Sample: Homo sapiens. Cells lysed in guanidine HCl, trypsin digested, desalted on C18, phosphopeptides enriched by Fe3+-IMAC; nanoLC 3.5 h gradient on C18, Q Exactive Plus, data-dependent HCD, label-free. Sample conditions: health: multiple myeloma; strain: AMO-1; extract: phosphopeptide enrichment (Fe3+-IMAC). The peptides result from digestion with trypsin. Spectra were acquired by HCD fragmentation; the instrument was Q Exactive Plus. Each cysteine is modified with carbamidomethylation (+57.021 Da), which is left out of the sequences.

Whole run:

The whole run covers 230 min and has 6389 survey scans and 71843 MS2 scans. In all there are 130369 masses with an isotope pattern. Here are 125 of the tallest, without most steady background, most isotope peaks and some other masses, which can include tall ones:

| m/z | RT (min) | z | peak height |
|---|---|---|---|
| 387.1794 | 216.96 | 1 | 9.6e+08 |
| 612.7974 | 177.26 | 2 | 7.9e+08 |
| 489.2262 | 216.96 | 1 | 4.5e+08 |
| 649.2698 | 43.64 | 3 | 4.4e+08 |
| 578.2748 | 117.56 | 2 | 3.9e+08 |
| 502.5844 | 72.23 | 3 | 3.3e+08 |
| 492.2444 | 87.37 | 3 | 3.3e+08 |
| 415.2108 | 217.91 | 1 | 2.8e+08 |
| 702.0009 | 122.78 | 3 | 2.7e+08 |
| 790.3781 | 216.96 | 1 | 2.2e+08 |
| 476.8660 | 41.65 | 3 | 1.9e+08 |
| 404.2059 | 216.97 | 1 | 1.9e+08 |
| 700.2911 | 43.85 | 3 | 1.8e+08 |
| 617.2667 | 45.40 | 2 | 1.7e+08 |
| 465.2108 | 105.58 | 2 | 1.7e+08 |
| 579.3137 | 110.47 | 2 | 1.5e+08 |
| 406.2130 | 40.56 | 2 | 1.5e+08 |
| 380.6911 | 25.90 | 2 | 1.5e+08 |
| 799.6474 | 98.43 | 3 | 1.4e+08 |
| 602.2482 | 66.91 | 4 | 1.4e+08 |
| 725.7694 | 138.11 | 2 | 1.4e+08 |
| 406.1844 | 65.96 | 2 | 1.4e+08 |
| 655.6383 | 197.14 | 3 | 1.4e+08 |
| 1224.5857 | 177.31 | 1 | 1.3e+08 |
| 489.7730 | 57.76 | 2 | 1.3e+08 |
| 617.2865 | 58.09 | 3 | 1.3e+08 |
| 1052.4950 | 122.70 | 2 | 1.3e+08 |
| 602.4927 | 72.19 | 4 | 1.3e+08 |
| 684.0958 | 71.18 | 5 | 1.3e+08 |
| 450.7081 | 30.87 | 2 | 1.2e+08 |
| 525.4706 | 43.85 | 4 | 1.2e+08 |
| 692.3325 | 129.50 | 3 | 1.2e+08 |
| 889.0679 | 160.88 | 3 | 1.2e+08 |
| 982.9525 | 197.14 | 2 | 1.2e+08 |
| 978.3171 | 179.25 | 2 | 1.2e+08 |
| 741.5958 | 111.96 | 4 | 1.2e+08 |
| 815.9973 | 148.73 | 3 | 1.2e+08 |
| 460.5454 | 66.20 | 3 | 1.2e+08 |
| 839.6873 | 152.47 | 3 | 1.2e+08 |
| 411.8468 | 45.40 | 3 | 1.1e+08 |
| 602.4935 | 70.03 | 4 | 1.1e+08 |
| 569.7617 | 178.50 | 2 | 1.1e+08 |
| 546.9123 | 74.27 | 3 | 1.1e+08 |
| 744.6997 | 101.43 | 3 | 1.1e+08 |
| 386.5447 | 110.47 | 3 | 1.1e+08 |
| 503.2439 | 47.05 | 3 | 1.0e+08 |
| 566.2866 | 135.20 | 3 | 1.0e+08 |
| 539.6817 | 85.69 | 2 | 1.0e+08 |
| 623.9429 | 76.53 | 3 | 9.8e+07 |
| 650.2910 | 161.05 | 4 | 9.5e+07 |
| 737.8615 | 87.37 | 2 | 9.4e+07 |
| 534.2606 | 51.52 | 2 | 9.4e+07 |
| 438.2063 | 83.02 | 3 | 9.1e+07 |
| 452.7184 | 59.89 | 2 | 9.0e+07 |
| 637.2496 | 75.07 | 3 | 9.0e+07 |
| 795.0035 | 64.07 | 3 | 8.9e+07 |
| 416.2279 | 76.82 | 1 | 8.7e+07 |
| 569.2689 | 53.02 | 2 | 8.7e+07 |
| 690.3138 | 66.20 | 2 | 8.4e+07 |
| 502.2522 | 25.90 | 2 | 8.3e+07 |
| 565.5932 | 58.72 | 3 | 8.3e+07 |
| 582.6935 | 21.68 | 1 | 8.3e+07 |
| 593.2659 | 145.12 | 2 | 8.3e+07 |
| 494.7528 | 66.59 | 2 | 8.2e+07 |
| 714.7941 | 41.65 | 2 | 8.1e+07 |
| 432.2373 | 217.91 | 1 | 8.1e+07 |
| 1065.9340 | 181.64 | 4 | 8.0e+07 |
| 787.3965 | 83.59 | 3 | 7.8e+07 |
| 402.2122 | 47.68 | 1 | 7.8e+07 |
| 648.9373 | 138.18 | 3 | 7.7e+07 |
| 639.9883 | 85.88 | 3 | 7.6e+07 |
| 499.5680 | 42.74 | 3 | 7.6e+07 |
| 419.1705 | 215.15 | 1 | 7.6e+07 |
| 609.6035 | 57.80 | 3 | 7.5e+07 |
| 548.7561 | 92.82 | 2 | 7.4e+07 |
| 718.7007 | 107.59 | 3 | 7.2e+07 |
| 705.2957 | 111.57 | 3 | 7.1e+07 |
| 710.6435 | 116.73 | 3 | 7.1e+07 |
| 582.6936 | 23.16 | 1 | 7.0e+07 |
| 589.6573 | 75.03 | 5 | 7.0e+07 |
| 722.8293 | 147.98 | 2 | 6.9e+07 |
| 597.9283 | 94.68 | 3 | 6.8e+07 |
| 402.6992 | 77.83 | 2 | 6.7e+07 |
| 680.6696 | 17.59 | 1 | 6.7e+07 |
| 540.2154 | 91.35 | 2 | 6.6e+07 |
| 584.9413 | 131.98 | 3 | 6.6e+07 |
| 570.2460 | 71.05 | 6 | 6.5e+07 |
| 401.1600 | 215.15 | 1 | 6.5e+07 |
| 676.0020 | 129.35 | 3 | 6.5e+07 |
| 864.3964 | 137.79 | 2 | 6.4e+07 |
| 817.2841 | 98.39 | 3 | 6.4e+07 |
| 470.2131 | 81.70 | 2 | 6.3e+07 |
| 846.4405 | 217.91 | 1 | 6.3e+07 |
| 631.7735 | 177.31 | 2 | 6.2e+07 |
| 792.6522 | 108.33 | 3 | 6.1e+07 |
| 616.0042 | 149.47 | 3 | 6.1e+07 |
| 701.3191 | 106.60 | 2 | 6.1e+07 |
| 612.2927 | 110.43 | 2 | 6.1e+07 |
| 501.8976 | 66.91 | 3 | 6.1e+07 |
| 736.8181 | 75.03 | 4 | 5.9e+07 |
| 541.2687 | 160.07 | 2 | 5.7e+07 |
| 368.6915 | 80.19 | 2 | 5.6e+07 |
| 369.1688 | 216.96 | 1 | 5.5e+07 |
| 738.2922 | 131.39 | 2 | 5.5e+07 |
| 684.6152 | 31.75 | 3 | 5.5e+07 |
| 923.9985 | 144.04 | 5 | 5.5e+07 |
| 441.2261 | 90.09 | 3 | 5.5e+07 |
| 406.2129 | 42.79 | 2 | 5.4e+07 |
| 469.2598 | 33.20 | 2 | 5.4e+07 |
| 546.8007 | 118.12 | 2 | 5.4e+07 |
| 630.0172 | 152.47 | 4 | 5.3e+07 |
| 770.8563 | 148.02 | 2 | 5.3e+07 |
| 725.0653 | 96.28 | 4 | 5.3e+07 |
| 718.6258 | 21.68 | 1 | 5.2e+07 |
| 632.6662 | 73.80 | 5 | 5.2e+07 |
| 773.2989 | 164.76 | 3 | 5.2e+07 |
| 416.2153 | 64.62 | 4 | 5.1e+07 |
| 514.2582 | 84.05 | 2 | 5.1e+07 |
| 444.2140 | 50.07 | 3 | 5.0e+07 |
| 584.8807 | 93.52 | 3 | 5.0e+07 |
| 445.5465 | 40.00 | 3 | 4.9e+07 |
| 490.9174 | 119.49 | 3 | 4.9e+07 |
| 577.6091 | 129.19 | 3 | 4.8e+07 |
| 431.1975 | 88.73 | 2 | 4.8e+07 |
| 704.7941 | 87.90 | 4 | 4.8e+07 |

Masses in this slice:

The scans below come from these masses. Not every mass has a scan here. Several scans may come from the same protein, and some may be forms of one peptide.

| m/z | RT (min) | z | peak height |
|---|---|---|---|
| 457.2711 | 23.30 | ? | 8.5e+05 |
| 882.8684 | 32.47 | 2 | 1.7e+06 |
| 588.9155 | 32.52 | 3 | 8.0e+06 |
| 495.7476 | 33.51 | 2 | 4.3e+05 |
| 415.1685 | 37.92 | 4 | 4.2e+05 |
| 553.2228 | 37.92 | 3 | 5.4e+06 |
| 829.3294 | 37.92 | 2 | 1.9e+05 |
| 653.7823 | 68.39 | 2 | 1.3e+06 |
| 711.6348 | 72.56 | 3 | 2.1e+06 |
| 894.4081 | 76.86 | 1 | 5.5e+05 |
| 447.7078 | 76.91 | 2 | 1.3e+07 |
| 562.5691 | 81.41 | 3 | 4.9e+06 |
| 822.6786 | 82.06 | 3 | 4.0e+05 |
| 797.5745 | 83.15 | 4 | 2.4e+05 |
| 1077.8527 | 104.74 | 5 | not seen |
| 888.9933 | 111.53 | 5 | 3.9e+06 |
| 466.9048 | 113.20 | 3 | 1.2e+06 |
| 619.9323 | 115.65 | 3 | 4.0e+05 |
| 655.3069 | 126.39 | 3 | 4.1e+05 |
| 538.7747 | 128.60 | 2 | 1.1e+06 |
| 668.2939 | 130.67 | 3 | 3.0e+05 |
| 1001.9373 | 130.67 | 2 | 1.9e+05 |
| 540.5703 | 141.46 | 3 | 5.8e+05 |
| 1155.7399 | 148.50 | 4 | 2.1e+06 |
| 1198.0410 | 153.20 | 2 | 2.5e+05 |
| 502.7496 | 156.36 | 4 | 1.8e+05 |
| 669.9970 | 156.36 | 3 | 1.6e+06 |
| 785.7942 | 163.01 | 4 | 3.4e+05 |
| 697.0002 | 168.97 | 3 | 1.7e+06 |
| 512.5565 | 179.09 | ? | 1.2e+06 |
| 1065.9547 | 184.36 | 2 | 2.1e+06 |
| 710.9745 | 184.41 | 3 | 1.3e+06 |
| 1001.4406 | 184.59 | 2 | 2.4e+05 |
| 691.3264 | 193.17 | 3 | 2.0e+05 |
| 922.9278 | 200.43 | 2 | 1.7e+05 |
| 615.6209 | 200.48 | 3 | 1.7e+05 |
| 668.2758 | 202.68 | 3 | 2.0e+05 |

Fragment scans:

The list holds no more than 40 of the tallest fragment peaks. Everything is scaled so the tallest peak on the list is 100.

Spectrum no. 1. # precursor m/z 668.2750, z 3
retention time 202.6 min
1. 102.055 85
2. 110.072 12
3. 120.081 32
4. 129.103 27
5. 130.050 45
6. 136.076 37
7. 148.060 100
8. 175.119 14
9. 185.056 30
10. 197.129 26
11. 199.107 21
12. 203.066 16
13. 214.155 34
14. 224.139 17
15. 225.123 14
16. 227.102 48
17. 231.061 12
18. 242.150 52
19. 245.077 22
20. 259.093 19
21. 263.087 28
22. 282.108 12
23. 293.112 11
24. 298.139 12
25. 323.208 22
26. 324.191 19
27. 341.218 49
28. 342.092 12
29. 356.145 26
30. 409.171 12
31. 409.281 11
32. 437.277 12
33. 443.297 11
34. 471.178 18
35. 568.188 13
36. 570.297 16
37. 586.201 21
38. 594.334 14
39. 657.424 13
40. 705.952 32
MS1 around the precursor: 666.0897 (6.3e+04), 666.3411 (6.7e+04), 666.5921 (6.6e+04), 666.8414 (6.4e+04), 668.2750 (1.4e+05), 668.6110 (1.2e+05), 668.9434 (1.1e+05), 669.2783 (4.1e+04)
Proposed sequence: QLVIYEEIS(+79.97)DPEEDDE
Est. probability: 75%
Lower-ranked matches: QLVIY(+79.97)EEISDPEEDDE, probability 15%
The site of the modification is ambiguous.
Interpreted peaks, assuming the first:
imm(E) 102.055
y1-H2O+ 130.050
imm(Y) 136.076
y1+ 148.060
int PE-CO 199.107
int DD-CO 203.066
a2+ 214.155
b2-H2O+ 224.139
b2-NH3+ 225.123
int PE 227.102
int DD 231.061
b2+ 242.150
y2-H2O+ 245.077
int EE 259.093
y2+ 263.087
int YE 293.112
b3-H2O+ 323.208
b3-NH3+ 324.191
b3+ 341.218
int PEE 356.145
b4-NH3+ 437.277
int PEEDD 586.201

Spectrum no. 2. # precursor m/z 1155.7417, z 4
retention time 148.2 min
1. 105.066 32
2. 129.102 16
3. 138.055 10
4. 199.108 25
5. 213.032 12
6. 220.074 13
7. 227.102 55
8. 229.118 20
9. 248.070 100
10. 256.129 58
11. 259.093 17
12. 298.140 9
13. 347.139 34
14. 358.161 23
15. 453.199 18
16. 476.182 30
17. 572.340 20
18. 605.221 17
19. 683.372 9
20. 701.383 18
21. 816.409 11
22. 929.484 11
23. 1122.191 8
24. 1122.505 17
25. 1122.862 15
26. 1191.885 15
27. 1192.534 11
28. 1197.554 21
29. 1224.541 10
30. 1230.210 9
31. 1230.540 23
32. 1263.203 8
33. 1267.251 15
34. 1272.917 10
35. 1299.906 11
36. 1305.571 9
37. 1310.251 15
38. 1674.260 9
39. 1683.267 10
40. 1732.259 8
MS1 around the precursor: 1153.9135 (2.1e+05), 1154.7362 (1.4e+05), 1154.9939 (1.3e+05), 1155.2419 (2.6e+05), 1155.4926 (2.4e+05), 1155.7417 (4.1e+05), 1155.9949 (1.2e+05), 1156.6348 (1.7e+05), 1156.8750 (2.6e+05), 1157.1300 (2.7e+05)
Proposed sequence: none found

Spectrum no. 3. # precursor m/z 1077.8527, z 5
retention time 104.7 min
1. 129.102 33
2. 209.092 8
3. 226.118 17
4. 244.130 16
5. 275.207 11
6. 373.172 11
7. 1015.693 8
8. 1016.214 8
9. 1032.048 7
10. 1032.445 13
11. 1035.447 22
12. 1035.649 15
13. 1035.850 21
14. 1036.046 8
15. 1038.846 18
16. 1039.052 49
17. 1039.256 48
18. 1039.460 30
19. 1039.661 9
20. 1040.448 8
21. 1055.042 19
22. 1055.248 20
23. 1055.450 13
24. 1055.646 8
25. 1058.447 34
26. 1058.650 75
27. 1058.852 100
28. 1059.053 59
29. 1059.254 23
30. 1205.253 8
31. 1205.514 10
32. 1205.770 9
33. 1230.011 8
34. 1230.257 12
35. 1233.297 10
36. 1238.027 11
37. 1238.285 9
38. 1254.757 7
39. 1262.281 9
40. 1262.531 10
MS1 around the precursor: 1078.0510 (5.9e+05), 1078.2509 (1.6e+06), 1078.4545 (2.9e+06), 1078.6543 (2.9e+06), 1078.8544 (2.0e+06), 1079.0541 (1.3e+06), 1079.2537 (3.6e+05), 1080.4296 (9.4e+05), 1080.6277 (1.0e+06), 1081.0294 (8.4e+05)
Proposed sequence: no reliable match

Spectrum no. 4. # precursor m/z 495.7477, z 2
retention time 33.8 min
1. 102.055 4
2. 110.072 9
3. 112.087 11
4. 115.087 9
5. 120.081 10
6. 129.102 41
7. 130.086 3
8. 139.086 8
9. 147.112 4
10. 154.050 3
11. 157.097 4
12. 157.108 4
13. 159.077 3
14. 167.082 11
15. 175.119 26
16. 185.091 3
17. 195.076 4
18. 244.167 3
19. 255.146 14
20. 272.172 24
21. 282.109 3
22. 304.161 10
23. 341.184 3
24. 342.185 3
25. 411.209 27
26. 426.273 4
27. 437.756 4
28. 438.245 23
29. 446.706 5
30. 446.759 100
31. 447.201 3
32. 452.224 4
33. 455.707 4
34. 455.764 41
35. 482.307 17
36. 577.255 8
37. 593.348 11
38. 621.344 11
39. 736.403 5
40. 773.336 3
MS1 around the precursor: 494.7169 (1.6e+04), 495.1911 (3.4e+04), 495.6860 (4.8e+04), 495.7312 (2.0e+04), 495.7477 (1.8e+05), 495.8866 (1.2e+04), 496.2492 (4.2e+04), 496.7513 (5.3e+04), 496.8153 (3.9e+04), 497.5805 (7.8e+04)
Proposed sequence: RGQS(+79.97)PLPR
Est. probability: 99%
Interpreted peaks:
imm(R-NH3) 112.087
y1-H2O+ 157.108
y1+ 175.119
y2-NH3+ 255.146
y2+ 272.172
b3+ 342.185
b4-H3PO4+ 411.209
parent-H3PO4++ 446.759
y4+ 482.307
b6-H3PO4+ 621.344
y7-H3PO4+ 736.403

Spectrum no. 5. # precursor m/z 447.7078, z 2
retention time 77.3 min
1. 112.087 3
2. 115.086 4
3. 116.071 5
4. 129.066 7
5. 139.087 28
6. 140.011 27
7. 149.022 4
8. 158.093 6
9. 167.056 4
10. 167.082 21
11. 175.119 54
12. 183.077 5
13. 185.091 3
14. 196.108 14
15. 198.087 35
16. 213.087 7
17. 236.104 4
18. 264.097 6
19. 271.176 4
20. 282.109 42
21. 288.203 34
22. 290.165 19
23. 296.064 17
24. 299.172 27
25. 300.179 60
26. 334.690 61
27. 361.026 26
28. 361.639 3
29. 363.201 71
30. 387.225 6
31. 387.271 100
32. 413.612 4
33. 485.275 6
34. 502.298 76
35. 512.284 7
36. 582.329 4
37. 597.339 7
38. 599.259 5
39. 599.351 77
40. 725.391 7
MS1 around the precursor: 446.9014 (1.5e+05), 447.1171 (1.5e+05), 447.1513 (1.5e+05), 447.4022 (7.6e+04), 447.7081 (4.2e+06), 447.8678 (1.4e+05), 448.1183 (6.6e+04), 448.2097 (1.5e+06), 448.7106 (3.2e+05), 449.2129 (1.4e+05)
Proposed sequence: AGS(+79.97)PDVLR
Est. probability: 99%
Interpreted peaks:
imm(R-NH3) 112.087
b2+ 129.066
y1-NH3+ 158.093
y1+ 175.119
int PD-CO 185.091
b3-H3PO4+ 198.087
int PD 213.087
y2-NH3+ 271.176
y2+ 288.203
b3+ 296.064
y5++ 300.179
y6-H3PO4++ 334.690
y7-H3PO4++ 363.201
y3+ 387.271
y4-NH3+ 485.275
y4+ 502.298
y5-NH3+ 582.329
y5+ 599.351
y7-H3PO4+ 725.391

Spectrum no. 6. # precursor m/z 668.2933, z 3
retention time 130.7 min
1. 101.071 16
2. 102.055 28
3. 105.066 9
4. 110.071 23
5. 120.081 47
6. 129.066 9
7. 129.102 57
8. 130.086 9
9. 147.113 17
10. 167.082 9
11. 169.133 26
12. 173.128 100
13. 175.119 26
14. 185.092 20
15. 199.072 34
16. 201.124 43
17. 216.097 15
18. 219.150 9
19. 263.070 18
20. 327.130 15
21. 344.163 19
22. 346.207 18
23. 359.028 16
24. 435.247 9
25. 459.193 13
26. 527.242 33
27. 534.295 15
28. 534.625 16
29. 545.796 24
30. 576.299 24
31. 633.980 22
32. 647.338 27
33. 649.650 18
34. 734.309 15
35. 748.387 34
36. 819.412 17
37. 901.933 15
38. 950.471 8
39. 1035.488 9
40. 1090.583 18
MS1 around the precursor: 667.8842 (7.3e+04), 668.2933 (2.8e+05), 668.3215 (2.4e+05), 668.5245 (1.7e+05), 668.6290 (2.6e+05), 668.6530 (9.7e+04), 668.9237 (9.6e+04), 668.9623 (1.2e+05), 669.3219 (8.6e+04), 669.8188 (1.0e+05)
Proposed sequence: SLS(+79.97)EQPVM(+15.99)DTATATEQAK
Est. probability: 90%
Lower-ranked matches: S(+79.97)LSEQPVM(+15.99)DTATATEQAK, probability 5%
The site of the modification is ambiguous.
Interpreted peaks, assuming the first:
imm(Q) 101.071
imm(E) 102.055
y1-H2O+ 129.102
y1-NH3+ 130.086
y1+ 147.113
a2+ 173.128
b2+ 201.124
int PVM(+15.99) 344.163
y3+ 346.207
int PVM(+15.99)D 459.193
b5-H3PO4+ 527.242
y5+ 576.299
y6+ 647.338
y7+ 748.387
y8+ 819.412
y10+ 1035.488

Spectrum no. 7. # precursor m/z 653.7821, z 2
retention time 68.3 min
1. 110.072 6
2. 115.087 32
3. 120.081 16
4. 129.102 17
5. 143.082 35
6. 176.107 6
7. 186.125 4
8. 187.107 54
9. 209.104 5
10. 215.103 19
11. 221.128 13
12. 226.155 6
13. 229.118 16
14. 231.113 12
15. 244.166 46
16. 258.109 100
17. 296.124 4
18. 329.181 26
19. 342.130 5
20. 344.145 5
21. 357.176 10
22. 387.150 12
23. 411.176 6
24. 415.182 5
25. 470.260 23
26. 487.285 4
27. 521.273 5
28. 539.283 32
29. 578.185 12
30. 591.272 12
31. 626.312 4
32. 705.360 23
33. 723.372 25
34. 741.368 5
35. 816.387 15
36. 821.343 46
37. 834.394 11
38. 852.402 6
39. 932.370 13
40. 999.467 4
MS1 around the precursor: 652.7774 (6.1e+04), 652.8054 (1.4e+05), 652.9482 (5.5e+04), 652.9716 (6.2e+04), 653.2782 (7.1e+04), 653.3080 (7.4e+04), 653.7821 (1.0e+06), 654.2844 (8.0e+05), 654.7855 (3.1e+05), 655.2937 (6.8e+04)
Proposed sequence: AADVEPSS(+79.97)PEPK
Est. probability: 95%
Interpreted peaks:
a2+ 115.087
y1-H2O+ 129.102
b2+ 143.082
int DV-CO 187.107
int DV 215.103
y2-H2O+ 226.155
int VE 229.118
y2+ 244.166
b3+ 258.109
a4+ 329.181
int DVE 344.145
b4+ 357.176
y7++ 411.176
int ADVE 415.182
y4+ 470.260
y5-H3PO4+ 539.283
int PSS(+79.97)PE 578.185
y6-H3PO4+ 626.312
y7-H3PO4+ 723.372
y7+ 821.343
y8-H3PO4+ 852.402
y8-H2O+ 932.370

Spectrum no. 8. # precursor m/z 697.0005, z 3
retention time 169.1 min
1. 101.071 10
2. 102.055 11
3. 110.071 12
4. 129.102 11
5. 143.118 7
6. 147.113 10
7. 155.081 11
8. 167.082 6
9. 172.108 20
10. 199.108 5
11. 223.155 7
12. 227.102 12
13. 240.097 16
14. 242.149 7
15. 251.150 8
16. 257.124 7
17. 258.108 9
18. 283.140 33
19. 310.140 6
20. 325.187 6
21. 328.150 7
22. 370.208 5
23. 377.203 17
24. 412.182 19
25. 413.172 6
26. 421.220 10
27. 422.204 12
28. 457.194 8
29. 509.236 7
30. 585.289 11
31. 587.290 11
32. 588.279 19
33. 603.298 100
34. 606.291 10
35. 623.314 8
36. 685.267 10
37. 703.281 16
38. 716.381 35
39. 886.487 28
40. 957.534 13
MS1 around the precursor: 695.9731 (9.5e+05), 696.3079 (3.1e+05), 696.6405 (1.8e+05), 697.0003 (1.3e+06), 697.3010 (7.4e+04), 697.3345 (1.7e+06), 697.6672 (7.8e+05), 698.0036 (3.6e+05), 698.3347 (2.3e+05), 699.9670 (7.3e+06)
Proposed sequence: QQLS(+79.97)PSPGQEAGILPETEK
Est. probability: 55%
Lower-ranked matches: QQLSPS(+79.97)PGQEAGILPETEK, probability 40%
The site of the modification is ambiguous.
Interpreted peaks, assuming the first:
a1+ 101.071
imm(E) 102.055
y1-H2O+ 129.102
y1+ 147.113
int PG 155.081
int PE-CO 199.108
int PE 227.102
b2-NH3+ 240.097
int QL 242.149
b2+ 257.124
int QE 258.108
int PGQ 283.140
int PET-H2O 310.140
int PET 328.150
b3+ 370.208
y3+ 377.203
int PGQE 412.182
int PETE 457.194
y5-H2O+ 585.289
y5+ 603.298
b6-H3PO4+ 623.314
b6-H2O+ 703.281
y6+ 716.381
y8+ 886.487

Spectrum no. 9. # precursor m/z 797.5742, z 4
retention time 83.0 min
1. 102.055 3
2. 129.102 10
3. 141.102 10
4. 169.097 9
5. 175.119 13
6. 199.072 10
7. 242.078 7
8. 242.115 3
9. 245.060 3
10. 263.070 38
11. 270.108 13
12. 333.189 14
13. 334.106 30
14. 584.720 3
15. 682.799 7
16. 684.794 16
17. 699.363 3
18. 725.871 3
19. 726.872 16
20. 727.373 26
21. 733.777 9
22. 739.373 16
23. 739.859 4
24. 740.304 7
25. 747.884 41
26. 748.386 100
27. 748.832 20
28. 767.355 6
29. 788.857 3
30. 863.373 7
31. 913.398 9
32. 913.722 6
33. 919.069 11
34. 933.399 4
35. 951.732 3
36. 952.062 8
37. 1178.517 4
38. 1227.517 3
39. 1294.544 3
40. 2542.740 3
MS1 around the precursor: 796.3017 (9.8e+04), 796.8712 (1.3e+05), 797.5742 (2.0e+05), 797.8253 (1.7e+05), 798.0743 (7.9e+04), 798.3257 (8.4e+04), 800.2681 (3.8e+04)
Proposed sequence: M(+15.99)DAPASGSACSGLNKQEPGGSHGS(+79.97)ETEDTGR via the M+1 peak
Est. probability: 55%
Lower-ranked matches: M(+15.99)DAPASGSACSGLNKQEPGGSHGSET(+79.97)EDTGR via the M+1 peak, probability 30%
The site of the modification is ambiguous.
Interpreted peaks, assuming the first:
imm(E) 102.055
y1+ 175.119
b2-CH4SO+ 199.072
b2-H2O+ 245.060
b2+ 263.070
b3-CH4SO+ 270.108
y3+ 333.189
b3+ 334.106
y10++ 584.720
y14-H3PO4++ 684.794
y14++ 733.777
y9-H3PO4+ 933.399
y28+++ 951.732
y28+++ isotope 952.062
y23-H3PO4++ 1178.517
y23++ 1227.517

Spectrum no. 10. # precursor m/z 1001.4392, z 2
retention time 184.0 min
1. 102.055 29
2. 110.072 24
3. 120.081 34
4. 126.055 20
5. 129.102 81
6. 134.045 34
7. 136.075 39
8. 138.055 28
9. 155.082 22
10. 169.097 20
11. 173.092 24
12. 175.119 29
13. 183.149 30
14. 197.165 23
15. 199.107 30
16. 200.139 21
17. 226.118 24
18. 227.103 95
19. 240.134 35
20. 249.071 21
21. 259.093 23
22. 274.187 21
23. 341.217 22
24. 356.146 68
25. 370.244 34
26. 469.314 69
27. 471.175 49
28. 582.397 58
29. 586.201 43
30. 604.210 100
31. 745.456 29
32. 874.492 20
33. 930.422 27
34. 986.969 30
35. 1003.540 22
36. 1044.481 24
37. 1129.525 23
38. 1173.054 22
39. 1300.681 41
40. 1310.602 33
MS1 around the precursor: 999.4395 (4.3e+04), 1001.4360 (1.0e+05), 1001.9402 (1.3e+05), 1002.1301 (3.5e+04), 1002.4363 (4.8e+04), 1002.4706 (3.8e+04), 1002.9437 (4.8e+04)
Proposed sequence: KQLVIYEEIS(+79.97)DPEEDD
Est. probability: 99%
Interpreted peaks:
imm(E) 102.055
y1+ 134.045
imm(Y) 136.075
b2-NH3+ 240.134
y2+ 249.071
int QLV 341.217
int PEE 356.146
b3+ 370.244
b4+ 469.314
int DPEE 471.175
b5+ 582.397
y5-H2O+ 586.201
y5+ 604.210
b6+ 745.456
b7+ 874.492
b8+ 1003.540
b11-H3PO4+ 1300.681

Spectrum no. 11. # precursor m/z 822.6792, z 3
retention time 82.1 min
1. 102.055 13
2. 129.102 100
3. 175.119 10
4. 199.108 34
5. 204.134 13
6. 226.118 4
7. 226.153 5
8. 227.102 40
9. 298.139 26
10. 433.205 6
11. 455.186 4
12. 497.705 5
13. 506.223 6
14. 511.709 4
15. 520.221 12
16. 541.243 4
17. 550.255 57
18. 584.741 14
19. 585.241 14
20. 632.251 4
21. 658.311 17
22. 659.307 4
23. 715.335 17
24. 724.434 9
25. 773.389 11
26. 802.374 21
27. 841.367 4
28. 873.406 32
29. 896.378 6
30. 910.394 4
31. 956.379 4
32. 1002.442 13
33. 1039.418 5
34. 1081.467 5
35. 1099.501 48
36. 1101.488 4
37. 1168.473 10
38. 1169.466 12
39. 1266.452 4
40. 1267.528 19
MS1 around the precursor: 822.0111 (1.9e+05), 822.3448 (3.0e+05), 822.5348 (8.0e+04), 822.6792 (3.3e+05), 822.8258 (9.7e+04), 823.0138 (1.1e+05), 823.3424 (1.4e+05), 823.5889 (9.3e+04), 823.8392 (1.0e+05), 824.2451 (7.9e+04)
Proposed sequence: KPAEEGNDS(+79.97)EEVPEASGPQNDGK via the M+2 peak
Est. probability: 99%
Interpreted peaks:
imm(E) 102.055
y1-H2O+ 129.102
int PE-CO 199.108
y2+ 204.134
int PQ 226.118
b2+ 226.153
int PE 227.102
b6-NH3++ 298.139
y4+ 433.205
int PQND 455.186
b10-H3PO4++ 520.221
y11-H2O++ 541.243
y11++ 550.255
b11-H3PO4++ 584.741
b11-H3PO4++ isotope 585.241
y6+ 658.311
y7+ 715.335
y8+ 802.374
b8+ 841.367
y9+ 873.406
b9-H3PO4+ 910.394
y10+ 1002.442
y11+ 1099.501
y22++ 1168.473
b11+ 1266.452
b12-H3PO4+ 1267.528

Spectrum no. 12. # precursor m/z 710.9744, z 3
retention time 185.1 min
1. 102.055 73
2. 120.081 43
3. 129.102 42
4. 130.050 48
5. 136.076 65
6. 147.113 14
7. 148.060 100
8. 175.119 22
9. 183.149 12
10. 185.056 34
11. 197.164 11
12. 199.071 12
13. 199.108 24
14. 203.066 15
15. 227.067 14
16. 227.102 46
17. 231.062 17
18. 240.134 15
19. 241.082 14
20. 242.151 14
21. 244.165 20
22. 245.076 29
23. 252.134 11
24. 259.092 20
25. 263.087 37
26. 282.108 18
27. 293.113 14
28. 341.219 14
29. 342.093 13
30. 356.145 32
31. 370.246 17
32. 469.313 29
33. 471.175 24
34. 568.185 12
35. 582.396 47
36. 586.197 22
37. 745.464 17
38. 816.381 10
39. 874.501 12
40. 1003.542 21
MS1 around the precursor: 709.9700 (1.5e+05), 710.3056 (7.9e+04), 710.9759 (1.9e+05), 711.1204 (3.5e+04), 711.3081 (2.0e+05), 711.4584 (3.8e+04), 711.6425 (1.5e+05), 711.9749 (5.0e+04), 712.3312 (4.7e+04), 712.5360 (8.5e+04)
Relative to scan 10, this peptide measures about 129.04 Da heavier. Recurring here: scan 10's b3+, b4+, b5+, b6+, b7+ and b8+. Shifted by that mass: scan 10's y1+ to 263.087 (y2+ here).
Proposed sequence: KQLVIYEEIS(+79.97)DPEEDDE
Est. probability: 99%
Interpreted peaks:
imm(E) 102.055
b2-H2O++ 120.081
y1-H2O+ 130.050
imm(Y) 136.076
y1+ 148.060
int PE-CO 199.108
int DD-CO 203.066
int PE 227.102
int DD 231.062
b2-NH3+ 240.134
int EE-H2O 241.082
int QL 242.151
y2-H2O+ 245.076
int EE 259.092
y2+ 263.087
int YE 293.113
int QLV 341.219
int PEE 356.145
b3+ 370.246
b4+ 469.313
int DPEE 471.175
b5+ 582.396
int PEEDD 586.197
b6+ 745.464
b7+ 874.501
b8+ 1003.542

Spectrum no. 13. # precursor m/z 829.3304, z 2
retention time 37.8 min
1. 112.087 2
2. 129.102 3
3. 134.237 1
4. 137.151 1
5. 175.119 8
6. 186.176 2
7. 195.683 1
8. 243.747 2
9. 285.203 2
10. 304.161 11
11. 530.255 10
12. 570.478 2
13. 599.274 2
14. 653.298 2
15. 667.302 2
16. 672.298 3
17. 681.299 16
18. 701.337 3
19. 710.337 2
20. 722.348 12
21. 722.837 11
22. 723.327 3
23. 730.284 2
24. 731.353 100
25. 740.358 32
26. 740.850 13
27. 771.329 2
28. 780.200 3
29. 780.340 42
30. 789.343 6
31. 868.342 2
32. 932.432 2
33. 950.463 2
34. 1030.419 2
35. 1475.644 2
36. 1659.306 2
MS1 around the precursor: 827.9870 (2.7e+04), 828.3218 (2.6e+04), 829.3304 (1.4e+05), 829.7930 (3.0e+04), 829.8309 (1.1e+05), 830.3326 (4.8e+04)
Proposed sequence: KRS(+79.97)WGHES(+79.97)PEER
Est. probability: 90%
Interpreted peaks:
imm(R-NH3) 112.087
y1+ 175.119
b2+ 285.203
y2+ 304.161
y4+ 530.255
y5-H3PO4+ 599.274
parent-H3PO4++ 780.340
b8-H3PO4+ 1030.419

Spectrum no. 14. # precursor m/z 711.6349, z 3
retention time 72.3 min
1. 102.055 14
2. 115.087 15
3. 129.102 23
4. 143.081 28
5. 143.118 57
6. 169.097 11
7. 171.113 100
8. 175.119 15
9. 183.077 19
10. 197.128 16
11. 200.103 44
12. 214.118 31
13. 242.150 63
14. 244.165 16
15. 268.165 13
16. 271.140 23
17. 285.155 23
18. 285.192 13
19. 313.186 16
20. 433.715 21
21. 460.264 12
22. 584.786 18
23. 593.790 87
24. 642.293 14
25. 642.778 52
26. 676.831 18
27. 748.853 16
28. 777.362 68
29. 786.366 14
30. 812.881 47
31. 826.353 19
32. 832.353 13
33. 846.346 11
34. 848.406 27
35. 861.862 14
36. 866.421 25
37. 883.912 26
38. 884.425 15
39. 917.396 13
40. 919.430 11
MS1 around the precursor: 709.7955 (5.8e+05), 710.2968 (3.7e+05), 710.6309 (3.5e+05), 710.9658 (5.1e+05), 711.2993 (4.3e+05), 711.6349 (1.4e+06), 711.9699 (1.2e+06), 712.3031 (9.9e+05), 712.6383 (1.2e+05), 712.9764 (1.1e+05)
Proposed sequence: VAAAAGSGPS(+79.97)PPGS(+79.97)PGHDRER
Est. probability: 65%
Lower-ranked matches: VAAAAGS(+79.97)GPSPPGS(+79.97)PGHDRER, probability 25%
The site of the modification is ambiguous.
Interpreted peaks, assuming the first:
imm(E) 102.055
int AA-CO 115.087
int AA 143.081
a2+ 143.118
b2+ 171.113
y1+ 175.119
int AAG 200.103
int AAA 214.118
b3+ 242.150
int AAAG 271.140
int AAAA 285.155
a4+ 285.192
b4+ 313.186
y7++ 433.715
y3+ 460.264
y11-H3PO4++ 593.790
y11++ 642.778
y16-H3PO4++ 826.353
y7-H2O+ 848.406
y17-H3PO4++ 861.862
y7+ 866.421

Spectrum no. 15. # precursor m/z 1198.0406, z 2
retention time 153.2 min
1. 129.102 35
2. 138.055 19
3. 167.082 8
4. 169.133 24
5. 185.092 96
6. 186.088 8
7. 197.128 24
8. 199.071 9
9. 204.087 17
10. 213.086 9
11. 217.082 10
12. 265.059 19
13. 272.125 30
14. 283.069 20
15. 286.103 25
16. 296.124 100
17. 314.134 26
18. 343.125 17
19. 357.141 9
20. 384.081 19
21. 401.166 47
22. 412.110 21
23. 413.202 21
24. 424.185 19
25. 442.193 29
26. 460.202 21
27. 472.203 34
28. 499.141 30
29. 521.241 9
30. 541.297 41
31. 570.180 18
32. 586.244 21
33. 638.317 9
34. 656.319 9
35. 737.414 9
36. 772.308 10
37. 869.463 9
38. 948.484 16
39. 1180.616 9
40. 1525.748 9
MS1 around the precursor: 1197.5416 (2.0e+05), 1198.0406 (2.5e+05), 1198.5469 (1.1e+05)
Proposed sequence: no reliable match

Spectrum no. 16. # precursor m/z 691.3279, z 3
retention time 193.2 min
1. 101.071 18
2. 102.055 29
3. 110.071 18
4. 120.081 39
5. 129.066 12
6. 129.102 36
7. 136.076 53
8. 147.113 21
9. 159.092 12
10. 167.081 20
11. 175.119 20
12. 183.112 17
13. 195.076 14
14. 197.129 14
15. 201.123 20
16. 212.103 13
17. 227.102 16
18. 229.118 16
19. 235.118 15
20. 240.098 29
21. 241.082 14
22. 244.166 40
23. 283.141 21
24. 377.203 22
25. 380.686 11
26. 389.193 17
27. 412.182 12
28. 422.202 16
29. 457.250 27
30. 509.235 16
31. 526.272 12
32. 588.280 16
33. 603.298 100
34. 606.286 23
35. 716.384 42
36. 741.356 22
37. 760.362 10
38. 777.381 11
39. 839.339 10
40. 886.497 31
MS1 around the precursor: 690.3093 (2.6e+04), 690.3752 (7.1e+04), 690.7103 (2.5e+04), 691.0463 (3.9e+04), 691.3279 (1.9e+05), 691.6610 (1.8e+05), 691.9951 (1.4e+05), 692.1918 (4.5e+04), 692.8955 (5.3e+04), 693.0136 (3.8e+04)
Proposed sequence: (-17.03)-QQLS(+79.97)PSPGQEAGILPETEK
Est. probability: 85%
Lower-ranked matches: (-17.03)-QQLSPS(+79.97)PGQEAGILPETEK, probability 10%
The site of the modification is ambiguous.
Interpreted peaks, assuming the first:
imm(Q) 101.071
imm(E) 102.055
y1-H2O+ 129.102
y1+ 147.113
a2+ 212.103
b2+ 240.098
int PGQ 283.141
y3+ 377.203
int PGQE 412.182
b4-H3PO4+ 422.202
y5+ 603.298
b6-H3PO4+ 606.286
y6+ 716.384
b8-H3PO4+ 760.362
y8+ 886.497

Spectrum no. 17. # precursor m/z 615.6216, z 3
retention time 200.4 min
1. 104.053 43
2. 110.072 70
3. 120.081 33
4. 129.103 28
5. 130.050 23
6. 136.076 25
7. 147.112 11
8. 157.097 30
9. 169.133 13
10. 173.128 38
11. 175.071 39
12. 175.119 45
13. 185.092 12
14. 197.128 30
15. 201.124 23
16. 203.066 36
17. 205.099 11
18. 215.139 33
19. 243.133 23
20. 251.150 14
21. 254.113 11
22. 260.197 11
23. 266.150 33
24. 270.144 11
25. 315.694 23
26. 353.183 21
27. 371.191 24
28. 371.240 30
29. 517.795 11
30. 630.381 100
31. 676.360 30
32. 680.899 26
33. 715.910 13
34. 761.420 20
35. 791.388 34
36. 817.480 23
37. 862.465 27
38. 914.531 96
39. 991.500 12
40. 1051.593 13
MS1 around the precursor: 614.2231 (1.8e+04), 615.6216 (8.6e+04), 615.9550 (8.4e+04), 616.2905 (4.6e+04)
Proposed sequence: LEEAMS(+79.97)ELTMPSSVLK
Est. probability: 90%
Interpreted peaks:
imm(M) 104.053
y1-H2O+ 129.103
y1+ 147.112
a2+ 215.139
b2+ 243.133
y2+ 260.197
y6++ 315.694
int PSSV 371.191
y6+ 630.381
y7+ 761.420
y8+ 862.465

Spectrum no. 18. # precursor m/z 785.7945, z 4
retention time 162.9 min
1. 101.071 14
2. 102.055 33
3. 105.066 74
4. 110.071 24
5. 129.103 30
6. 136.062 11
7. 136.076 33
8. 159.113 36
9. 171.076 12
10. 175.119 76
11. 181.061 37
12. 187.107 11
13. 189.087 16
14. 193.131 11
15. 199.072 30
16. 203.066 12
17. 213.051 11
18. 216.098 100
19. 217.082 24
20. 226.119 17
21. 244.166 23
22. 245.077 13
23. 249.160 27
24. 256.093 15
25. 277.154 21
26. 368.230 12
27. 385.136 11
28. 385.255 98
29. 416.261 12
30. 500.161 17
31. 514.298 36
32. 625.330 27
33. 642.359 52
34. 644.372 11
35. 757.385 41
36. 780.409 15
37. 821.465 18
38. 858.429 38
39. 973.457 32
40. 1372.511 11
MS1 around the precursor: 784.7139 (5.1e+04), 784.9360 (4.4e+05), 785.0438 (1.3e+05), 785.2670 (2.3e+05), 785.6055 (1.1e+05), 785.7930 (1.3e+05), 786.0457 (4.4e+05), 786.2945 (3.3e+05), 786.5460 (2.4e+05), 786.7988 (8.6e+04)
Proposed sequence: SQSDLDDQHDYDS(+79.97)VAS(+79.97)DEDTDQEPLR
Est. probability: 25%
Lower-ranked matches: SQS(+79.97)DLDDQHDYDS(+79.97)VASDEDTDQEPLR, probability 25%; SQS(+79.97)DLDDQHDYDSVAS(+79.97)DEDTDQEPLR, probability 20%; SQSDLDDQHDY(+79.97)DS(+79.97)VASDEDTDQEPLR, probability 5%
The site of the modification is ambiguous.
Interpreted peaks, assuming the first:
imm(Q) 101.071
imm(E) 102.055
imm(H) 110.071
imm(Y) 136.076
y1+ 175.119
int DT-CO 189.087
y3++ 193.131
b2-NH3+ 199.072
int SD 203.066
b2+ 216.098
int DT 217.082
int DE 245.077
y3-NH3+ 368.230
y3+ 385.255
y4+ 514.298
y5-NH3+ 625.330
y5+ 642.359
y6+ 757.385
y7+ 858.429
y8+ 973.457

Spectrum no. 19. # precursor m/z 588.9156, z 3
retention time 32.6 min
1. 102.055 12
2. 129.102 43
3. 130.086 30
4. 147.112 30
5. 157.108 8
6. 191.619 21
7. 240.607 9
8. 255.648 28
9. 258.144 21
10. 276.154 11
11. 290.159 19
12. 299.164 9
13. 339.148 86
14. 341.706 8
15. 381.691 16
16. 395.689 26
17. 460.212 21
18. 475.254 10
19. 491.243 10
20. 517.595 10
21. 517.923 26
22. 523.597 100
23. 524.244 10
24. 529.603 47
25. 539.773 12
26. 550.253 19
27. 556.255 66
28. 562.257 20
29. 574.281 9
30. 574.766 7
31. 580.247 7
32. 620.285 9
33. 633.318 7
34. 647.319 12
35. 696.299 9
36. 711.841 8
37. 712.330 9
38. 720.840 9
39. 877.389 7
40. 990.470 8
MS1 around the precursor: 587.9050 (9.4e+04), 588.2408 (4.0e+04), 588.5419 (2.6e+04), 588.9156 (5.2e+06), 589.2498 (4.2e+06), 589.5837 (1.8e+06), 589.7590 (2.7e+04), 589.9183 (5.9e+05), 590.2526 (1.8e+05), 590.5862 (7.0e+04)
Proposed sequence: RRS(+79.97)QS(+79.97)IEQESQEK
Est. probability: 99%
Interpreted peaks:
imm(E) 102.055
y1-H2O+ 129.102
y1-NH3+ 130.086
y1+ 147.112
b2++ 157.108
b3-H3PO4++ 191.619
b3++ 240.607
b4-H3PO4++ 255.648
y2-H2O+ 258.144
y2+ 276.154
b5-H3PO4++ 339.148
b6-H3PO4++ 395.689
b7-H3PO4++ 460.212
y4+ 491.243
parent-H3PO4+++ 556.255
y5+ 620.285
b11-H3PO4++ 696.299
y7+ 877.389
y8+ 990.470

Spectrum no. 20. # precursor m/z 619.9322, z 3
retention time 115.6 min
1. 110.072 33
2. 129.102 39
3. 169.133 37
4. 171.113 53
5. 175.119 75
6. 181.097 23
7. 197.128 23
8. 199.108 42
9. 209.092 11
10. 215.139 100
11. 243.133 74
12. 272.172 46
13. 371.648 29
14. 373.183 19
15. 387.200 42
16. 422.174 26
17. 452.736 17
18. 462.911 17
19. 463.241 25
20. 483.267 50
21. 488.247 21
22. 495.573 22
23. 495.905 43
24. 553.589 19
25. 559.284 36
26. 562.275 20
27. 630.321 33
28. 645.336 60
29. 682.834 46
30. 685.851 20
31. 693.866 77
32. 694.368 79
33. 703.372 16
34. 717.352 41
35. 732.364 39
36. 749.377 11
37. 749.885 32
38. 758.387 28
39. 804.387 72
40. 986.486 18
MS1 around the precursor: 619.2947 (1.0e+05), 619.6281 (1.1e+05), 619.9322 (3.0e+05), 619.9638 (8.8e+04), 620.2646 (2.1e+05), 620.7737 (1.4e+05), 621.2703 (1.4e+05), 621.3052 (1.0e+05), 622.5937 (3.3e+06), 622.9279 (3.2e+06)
Proposed sequence: TPVAS(+79.97)THS(+79.97)ISSAATPDR
Est. probability: 65%
Lower-ranked matches: T(+79.97)PVASTHS(+79.97)ISSAATPDR, probability 20%; TPVAST(+79.97)HS(+79.97)ISSAATPDR, probability 10%
The site of the modification is ambiguous.
Interpreted peaks, assuming the first:
imm(H) 110.072
a2+ 171.113
y1+ 175.119
b2-H2O+ 181.097
b2+ 199.108
y3+ 387.200
b8-H3PO4++ 422.174
y4+ 488.247
y5+ 559.284
y11-H3PO4++ 562.275
y6+ 630.321
y7+ 717.352
y8+ 804.387
y10-H3PO4+ 986.486

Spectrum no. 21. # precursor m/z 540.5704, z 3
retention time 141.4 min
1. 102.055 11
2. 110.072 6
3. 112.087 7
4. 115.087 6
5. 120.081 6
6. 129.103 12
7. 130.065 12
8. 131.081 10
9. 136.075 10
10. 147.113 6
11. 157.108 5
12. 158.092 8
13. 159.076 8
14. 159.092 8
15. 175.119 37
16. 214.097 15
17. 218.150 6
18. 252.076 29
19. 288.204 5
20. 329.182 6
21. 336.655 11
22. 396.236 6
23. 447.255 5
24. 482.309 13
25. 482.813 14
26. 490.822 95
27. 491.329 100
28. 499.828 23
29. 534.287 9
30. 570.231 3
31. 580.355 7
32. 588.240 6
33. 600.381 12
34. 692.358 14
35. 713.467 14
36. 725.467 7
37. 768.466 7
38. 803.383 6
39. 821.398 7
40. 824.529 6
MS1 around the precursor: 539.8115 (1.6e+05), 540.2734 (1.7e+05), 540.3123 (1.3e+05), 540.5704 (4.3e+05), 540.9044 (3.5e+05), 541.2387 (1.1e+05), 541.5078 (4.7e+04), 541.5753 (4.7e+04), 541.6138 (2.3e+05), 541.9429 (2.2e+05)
Proposed sequence: SASSS(+79.97)WLEGTSTQAK
Est. probability: 35%
Lower-ranked matches: SASS(+79.97)SWLEGTSTQAK, probability 30%; SAS(+79.97)SSWLEGTSTQAK, probability 25%
The site of the modification is ambiguous.
Interpreted peaks, assuming the first:
imm(E) 102.055
y1-H2O+ 129.103
a2+ 131.081
y1+ 147.113
b2+ 159.076
imm(W) 159.092
y2+ 218.150
y3-NH3+ 329.182
y4+ 447.255
y5+ 534.287
b6-H3PO4+ 588.240
y7+ 692.358
y8-H2O+ 803.383
y8+ 821.398

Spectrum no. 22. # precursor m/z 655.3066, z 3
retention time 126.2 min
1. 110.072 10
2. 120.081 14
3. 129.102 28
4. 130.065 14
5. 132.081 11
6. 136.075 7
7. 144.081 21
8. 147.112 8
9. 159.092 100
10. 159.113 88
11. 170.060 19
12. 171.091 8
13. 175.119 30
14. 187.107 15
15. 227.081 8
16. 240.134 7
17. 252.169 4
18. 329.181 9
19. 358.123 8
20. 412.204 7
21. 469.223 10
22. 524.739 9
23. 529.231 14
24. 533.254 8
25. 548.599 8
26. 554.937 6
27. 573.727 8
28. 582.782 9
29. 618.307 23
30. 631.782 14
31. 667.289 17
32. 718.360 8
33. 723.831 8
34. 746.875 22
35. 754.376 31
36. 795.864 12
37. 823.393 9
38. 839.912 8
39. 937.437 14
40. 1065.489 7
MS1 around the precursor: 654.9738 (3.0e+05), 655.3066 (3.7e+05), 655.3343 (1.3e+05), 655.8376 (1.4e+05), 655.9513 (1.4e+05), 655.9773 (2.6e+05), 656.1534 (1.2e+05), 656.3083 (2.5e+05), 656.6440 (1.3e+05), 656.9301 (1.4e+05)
Proposed sequence: SVWGSLAVQNS(+79.97)PKGCHR via the M+1 peak
Est. probability: 99%
Interpreted peaks:
imm(H) 110.072
imm(W) 159.092
a2+ 159.113
y1+ 175.119
b2+ 187.107
int GSLA 329.181
b4-H2O+ 412.204
y8-H3PO4++ 469.223
y4+ 529.231
y9-H3PO4++ 533.254
y9-NH3++ 573.727
y10-H3PO4++ 582.782
y11-H3PO4++ 618.307
y10++ 631.782
y11++ 667.289
y13-H3PO4++ 718.360
y12++ 723.831
y14-H3PO4++ 746.875
y6+ 754.376
y14++ 795.864
y7-H3PO4+ 823.393
y15-H3PO4++ 839.912
y8-H3PO4+ 937.437
y9-H3PO4+ 1065.489

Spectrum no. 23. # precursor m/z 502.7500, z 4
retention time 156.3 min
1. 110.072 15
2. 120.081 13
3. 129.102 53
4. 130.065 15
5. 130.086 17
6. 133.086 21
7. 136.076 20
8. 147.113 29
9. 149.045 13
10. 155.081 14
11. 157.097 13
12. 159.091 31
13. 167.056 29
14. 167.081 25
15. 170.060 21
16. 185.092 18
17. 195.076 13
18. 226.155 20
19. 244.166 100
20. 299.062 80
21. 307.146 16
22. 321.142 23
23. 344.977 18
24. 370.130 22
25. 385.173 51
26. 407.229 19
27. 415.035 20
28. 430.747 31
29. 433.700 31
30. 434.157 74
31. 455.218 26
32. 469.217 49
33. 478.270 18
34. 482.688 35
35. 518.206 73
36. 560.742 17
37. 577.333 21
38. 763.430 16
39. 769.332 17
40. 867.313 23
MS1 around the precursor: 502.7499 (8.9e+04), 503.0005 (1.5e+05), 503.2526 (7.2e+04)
Proposed sequence: RYS(+79.97)DHAGPAIPSVVAYPK
Est. probability: 99%
Interpreted peaks:
imm(H) 110.072
y1-H2O+ 129.102
y1-NH3+ 130.086
imm(Y) 136.076
y1+ 147.113
int GP 155.081
int PS-CO 157.097
int PS-H2O 167.081
int PS 185.092
y2-H2O+ 226.155
y2+ 244.166
b5-H3PO4++ 321.142
b5++ 370.130
b7-H3PO4++ 385.173
y3+ 407.229
y8++ 430.747
b8-H3PO4++ 433.700
b7++ 434.157
b9-H3PO4++ 469.217
y4+ 478.270
b8++ 482.688
b9++ 518.206
y5+ 577.333
y7+ 763.430
b7-H3PO4+ 769.332
b7+ 867.313

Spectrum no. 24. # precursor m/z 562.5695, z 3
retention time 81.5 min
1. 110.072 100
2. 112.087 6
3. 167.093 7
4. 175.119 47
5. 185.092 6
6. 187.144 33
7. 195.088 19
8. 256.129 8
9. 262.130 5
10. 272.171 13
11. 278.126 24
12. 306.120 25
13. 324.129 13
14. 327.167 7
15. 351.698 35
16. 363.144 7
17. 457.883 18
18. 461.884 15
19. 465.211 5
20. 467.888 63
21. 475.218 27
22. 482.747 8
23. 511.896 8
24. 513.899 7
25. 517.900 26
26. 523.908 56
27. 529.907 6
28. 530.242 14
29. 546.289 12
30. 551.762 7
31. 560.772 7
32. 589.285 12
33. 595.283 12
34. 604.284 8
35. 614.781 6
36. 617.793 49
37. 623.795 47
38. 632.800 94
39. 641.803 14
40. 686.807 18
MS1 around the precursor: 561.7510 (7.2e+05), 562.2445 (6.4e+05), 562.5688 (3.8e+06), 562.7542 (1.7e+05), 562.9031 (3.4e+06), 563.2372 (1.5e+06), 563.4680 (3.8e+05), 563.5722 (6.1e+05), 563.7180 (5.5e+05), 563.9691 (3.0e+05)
Proposed sequence: EGHGSS(+79.97)SFDRELER
Est. probability: 50%
Lower-ranked matches: EGHGSSS(+79.97)FDRELER, probability 40%; EGHGS(+79.97)SSFDRELER, probability 5%
The site of the modification is ambiguous.
Interpreted peaks, assuming the first:
imm(H) 110.072
imm(R-NH3) 112.087
int GH-CO 167.093
y1+ 175.119
int GH 195.088
b3-H2O+ 306.120
b3+ 324.129
y5++ 351.698
b4-H2O+ 363.144
y7++ 482.747
parent-H3PO4+++ 529.907
y4+ 546.289
y9-H3PO4++ 560.772
y10-H3PO4++ 604.284
y11-H3PO4++ 632.800

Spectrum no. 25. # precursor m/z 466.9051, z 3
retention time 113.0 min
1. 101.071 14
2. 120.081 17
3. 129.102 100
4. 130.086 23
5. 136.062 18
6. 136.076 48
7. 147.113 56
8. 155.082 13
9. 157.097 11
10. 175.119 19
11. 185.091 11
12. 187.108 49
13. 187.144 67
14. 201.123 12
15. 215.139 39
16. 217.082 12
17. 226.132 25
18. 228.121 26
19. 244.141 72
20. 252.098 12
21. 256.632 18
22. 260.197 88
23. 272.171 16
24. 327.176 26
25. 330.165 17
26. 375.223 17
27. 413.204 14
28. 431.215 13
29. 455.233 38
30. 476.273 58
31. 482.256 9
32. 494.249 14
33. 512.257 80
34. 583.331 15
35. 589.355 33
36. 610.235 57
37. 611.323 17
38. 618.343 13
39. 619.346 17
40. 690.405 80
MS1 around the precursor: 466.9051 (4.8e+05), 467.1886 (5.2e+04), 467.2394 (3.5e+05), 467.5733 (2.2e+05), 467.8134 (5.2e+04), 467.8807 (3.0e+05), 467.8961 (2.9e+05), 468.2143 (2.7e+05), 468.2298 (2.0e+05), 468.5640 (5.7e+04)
Proposed sequence: RST(+79.97)QGVTLTDLK
Est. probability: 70%
Lower-ranked matches: RS(+79.97)TQGVTLTDLK, probability 30%
The site of the modification is ambiguous.
Interpreted peaks, assuming the first:
imm(Q) 101.071
y1-H2O+ 129.102
y1-NH3+ 130.086
y1+ 147.113
int GV 157.097
int TL-CO 187.144
int VT 201.123
int TL 215.139
int TD 217.082
b2-H2O+ 226.132
b4-H3PO4++ 228.121
b2+ 244.141
b5-H3PO4++ 256.632
y2+ 260.197
b3-H3PO4+ 327.176
int LTD 330.165
y3+ 375.223
int TLTD 431.215
b4-H3PO4+ 455.233
y4+ 476.273
b5-H3PO4+ 512.257
y5+ 589.355
b5+ 610.235
b6-H3PO4+ 611.323
y6+ 690.405

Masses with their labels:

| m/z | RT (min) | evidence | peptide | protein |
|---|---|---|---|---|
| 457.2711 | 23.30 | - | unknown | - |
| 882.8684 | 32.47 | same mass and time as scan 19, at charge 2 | RRS(+79.97)QS(+79.97)IEQESQEK | PRPF38B |
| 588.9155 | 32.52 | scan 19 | RRS(+79.97)QS(+79.97)IEQESQEK | PRPF38B |
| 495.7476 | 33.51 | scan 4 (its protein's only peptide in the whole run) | RGQS(+79.97)PLPR | USB1 (rests on one peptide) |
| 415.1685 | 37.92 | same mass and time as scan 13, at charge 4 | KRS(+79.97)WGHES(+79.97)PEER | GPATCH8 |
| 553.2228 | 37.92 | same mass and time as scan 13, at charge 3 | KRS(+79.97)WGHES(+79.97)PEER | GPATCH8 |
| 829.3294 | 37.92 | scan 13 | KRS(+79.97)WGHES(+79.97)PEER | GPATCH8 |
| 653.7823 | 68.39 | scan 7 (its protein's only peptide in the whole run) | AADVEPSS(+79.97)PEPK | NPIPB11 (or a close relative) (rests on one peptide) |
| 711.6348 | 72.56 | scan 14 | VAAAAGSGPS(+79.97)PPGS(+79.97)PGHDRER (site uncertain) | PI4K2A |
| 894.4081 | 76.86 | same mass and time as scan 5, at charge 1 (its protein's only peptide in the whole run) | AGS(+79.97)PDVLR | ZNF740 (rests on one peptide) |
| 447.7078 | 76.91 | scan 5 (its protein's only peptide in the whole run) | AGS(+79.97)PDVLR | ZNF740 (rests on one peptide) |
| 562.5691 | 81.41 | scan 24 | EGHGSS(+79.97)SFDRELER (site uncertain) | PRPF38B |
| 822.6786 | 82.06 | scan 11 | KPAEEGNDS(+79.97)EEVPEASGPQNDGK via the M+2 peak | SSX2 |
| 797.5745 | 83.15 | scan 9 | M(+15.99)DAPASGSACSGLNKQEPGGSHGS(+79.97)ETEDTGR via the M+1 peak (site uncertain) | GPATCH8 |
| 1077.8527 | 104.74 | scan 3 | unknown | - |
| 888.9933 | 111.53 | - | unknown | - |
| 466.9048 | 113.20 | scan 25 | RST(+79.97)QGVTLTDLK (site uncertain) | PPP1R12C |
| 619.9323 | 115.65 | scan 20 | TPVAS(+79.97)THS(+79.97)ISSAATPDR (site uncertain) | MARK3 |
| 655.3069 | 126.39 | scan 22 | SVWGSLAVQNS(+79.97)PKGCHR via the M+1 peak | NELFE |
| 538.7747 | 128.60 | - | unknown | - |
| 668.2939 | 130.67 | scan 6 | SLS(+79.97)EQPVM(+15.99)DTATATEQAK (site uncertain) | NELFE |
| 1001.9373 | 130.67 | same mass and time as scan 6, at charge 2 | SLS(+79.97)EQPVM(+15.99)DTATATEQAK (site uncertain) | NELFE |
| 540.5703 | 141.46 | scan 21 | SASSS(+79.97)WLEGTSTQAK (site uncertain) | PPP1R12C |
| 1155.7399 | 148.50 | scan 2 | unknown | - |
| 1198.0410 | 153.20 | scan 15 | unknown | - |
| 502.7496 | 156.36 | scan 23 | RYS(+79.97)DHAGPAIPSVVAYPK | MARK3 |
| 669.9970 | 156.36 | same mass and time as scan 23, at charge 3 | RYS(+79.97)DHAGPAIPSVVAYPK | MARK3 |
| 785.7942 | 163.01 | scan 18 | SQSDLDDQHDYDS(+79.97)VAS(+79.97)DEDTDQEPLR (only a guess) | GIT1, if the peptide is right |
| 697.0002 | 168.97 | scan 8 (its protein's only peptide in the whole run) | QQLS(+79.97)PSPGQEAGILPETEK (site uncertain) | CPEB4 (rests on one peptide) |
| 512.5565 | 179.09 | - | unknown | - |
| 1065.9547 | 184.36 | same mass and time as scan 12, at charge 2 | KQLVIYEEIS(+79.97)DPEEDDE | SSX2 (or a close relative) |
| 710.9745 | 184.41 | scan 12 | KQLVIYEEIS(+79.97)DPEEDDE | SSX2 (or a close relative) |
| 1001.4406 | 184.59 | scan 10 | KQLVIYEEIS(+79.97)DPEEDD | SSX2 (or a close relative) |
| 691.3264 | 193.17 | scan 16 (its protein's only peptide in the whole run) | (-17.03)-QQLS(+79.97)PSPGQEAGILPETEK (site uncertain) | CPEB4 (rests on one peptide) |
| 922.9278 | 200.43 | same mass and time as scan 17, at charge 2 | LEEAMS(+79.97)ELTMPSSVLK | TTC7A |
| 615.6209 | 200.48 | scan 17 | LEEAMS(+79.97)ELTMPSSVLK | TTC7A |
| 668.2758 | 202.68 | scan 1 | QLVIYEEIS(+79.97)DPEEDDE (site uncertain) | SSX2 (or a close relative) |

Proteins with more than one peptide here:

- Scans 1, 10, 11 and 12: 4 peptides of Protein SSX2 (SSX2, Q16385). These scans cover residues 115-137 and 172-188 of its 188 residues. 3 of the peptides could also come from a close relative.
- Scans 6 and 22: 2 peptides of Negative elongation factor E (NELFE, P18615). These scans cover residues 49-66 and 343-359 of its 380 residues.
- Scans 9 and 13: 2 peptides of G patch domain-containing protein 8 (GPATCH8, Q9UKJ3). These scans cover residues 630-660 and 1007-1018 of its 1502 residues.
- Scans 19 and 24: 2 peptides of Pre-mRNA-splicing factor 38B (PRPF38B, Q5VTL8). These scans cover residues 284-297 and 525-537 of its 546 residues.
- Scans 20 and 23: 2 peptides of MAP/microtubule affinity-regulating kinase 3 (MARK3, P27448). These scans cover residues 417-434 and 536-552 of its 753 residues.
- Scans 21 and 25: 2 peptides of Protein phosphatase 1 regulatory subunit 12C (PPP1R12C, Q9BZL4). These scans cover residues 450-464 and 558-569 of its 782 residues.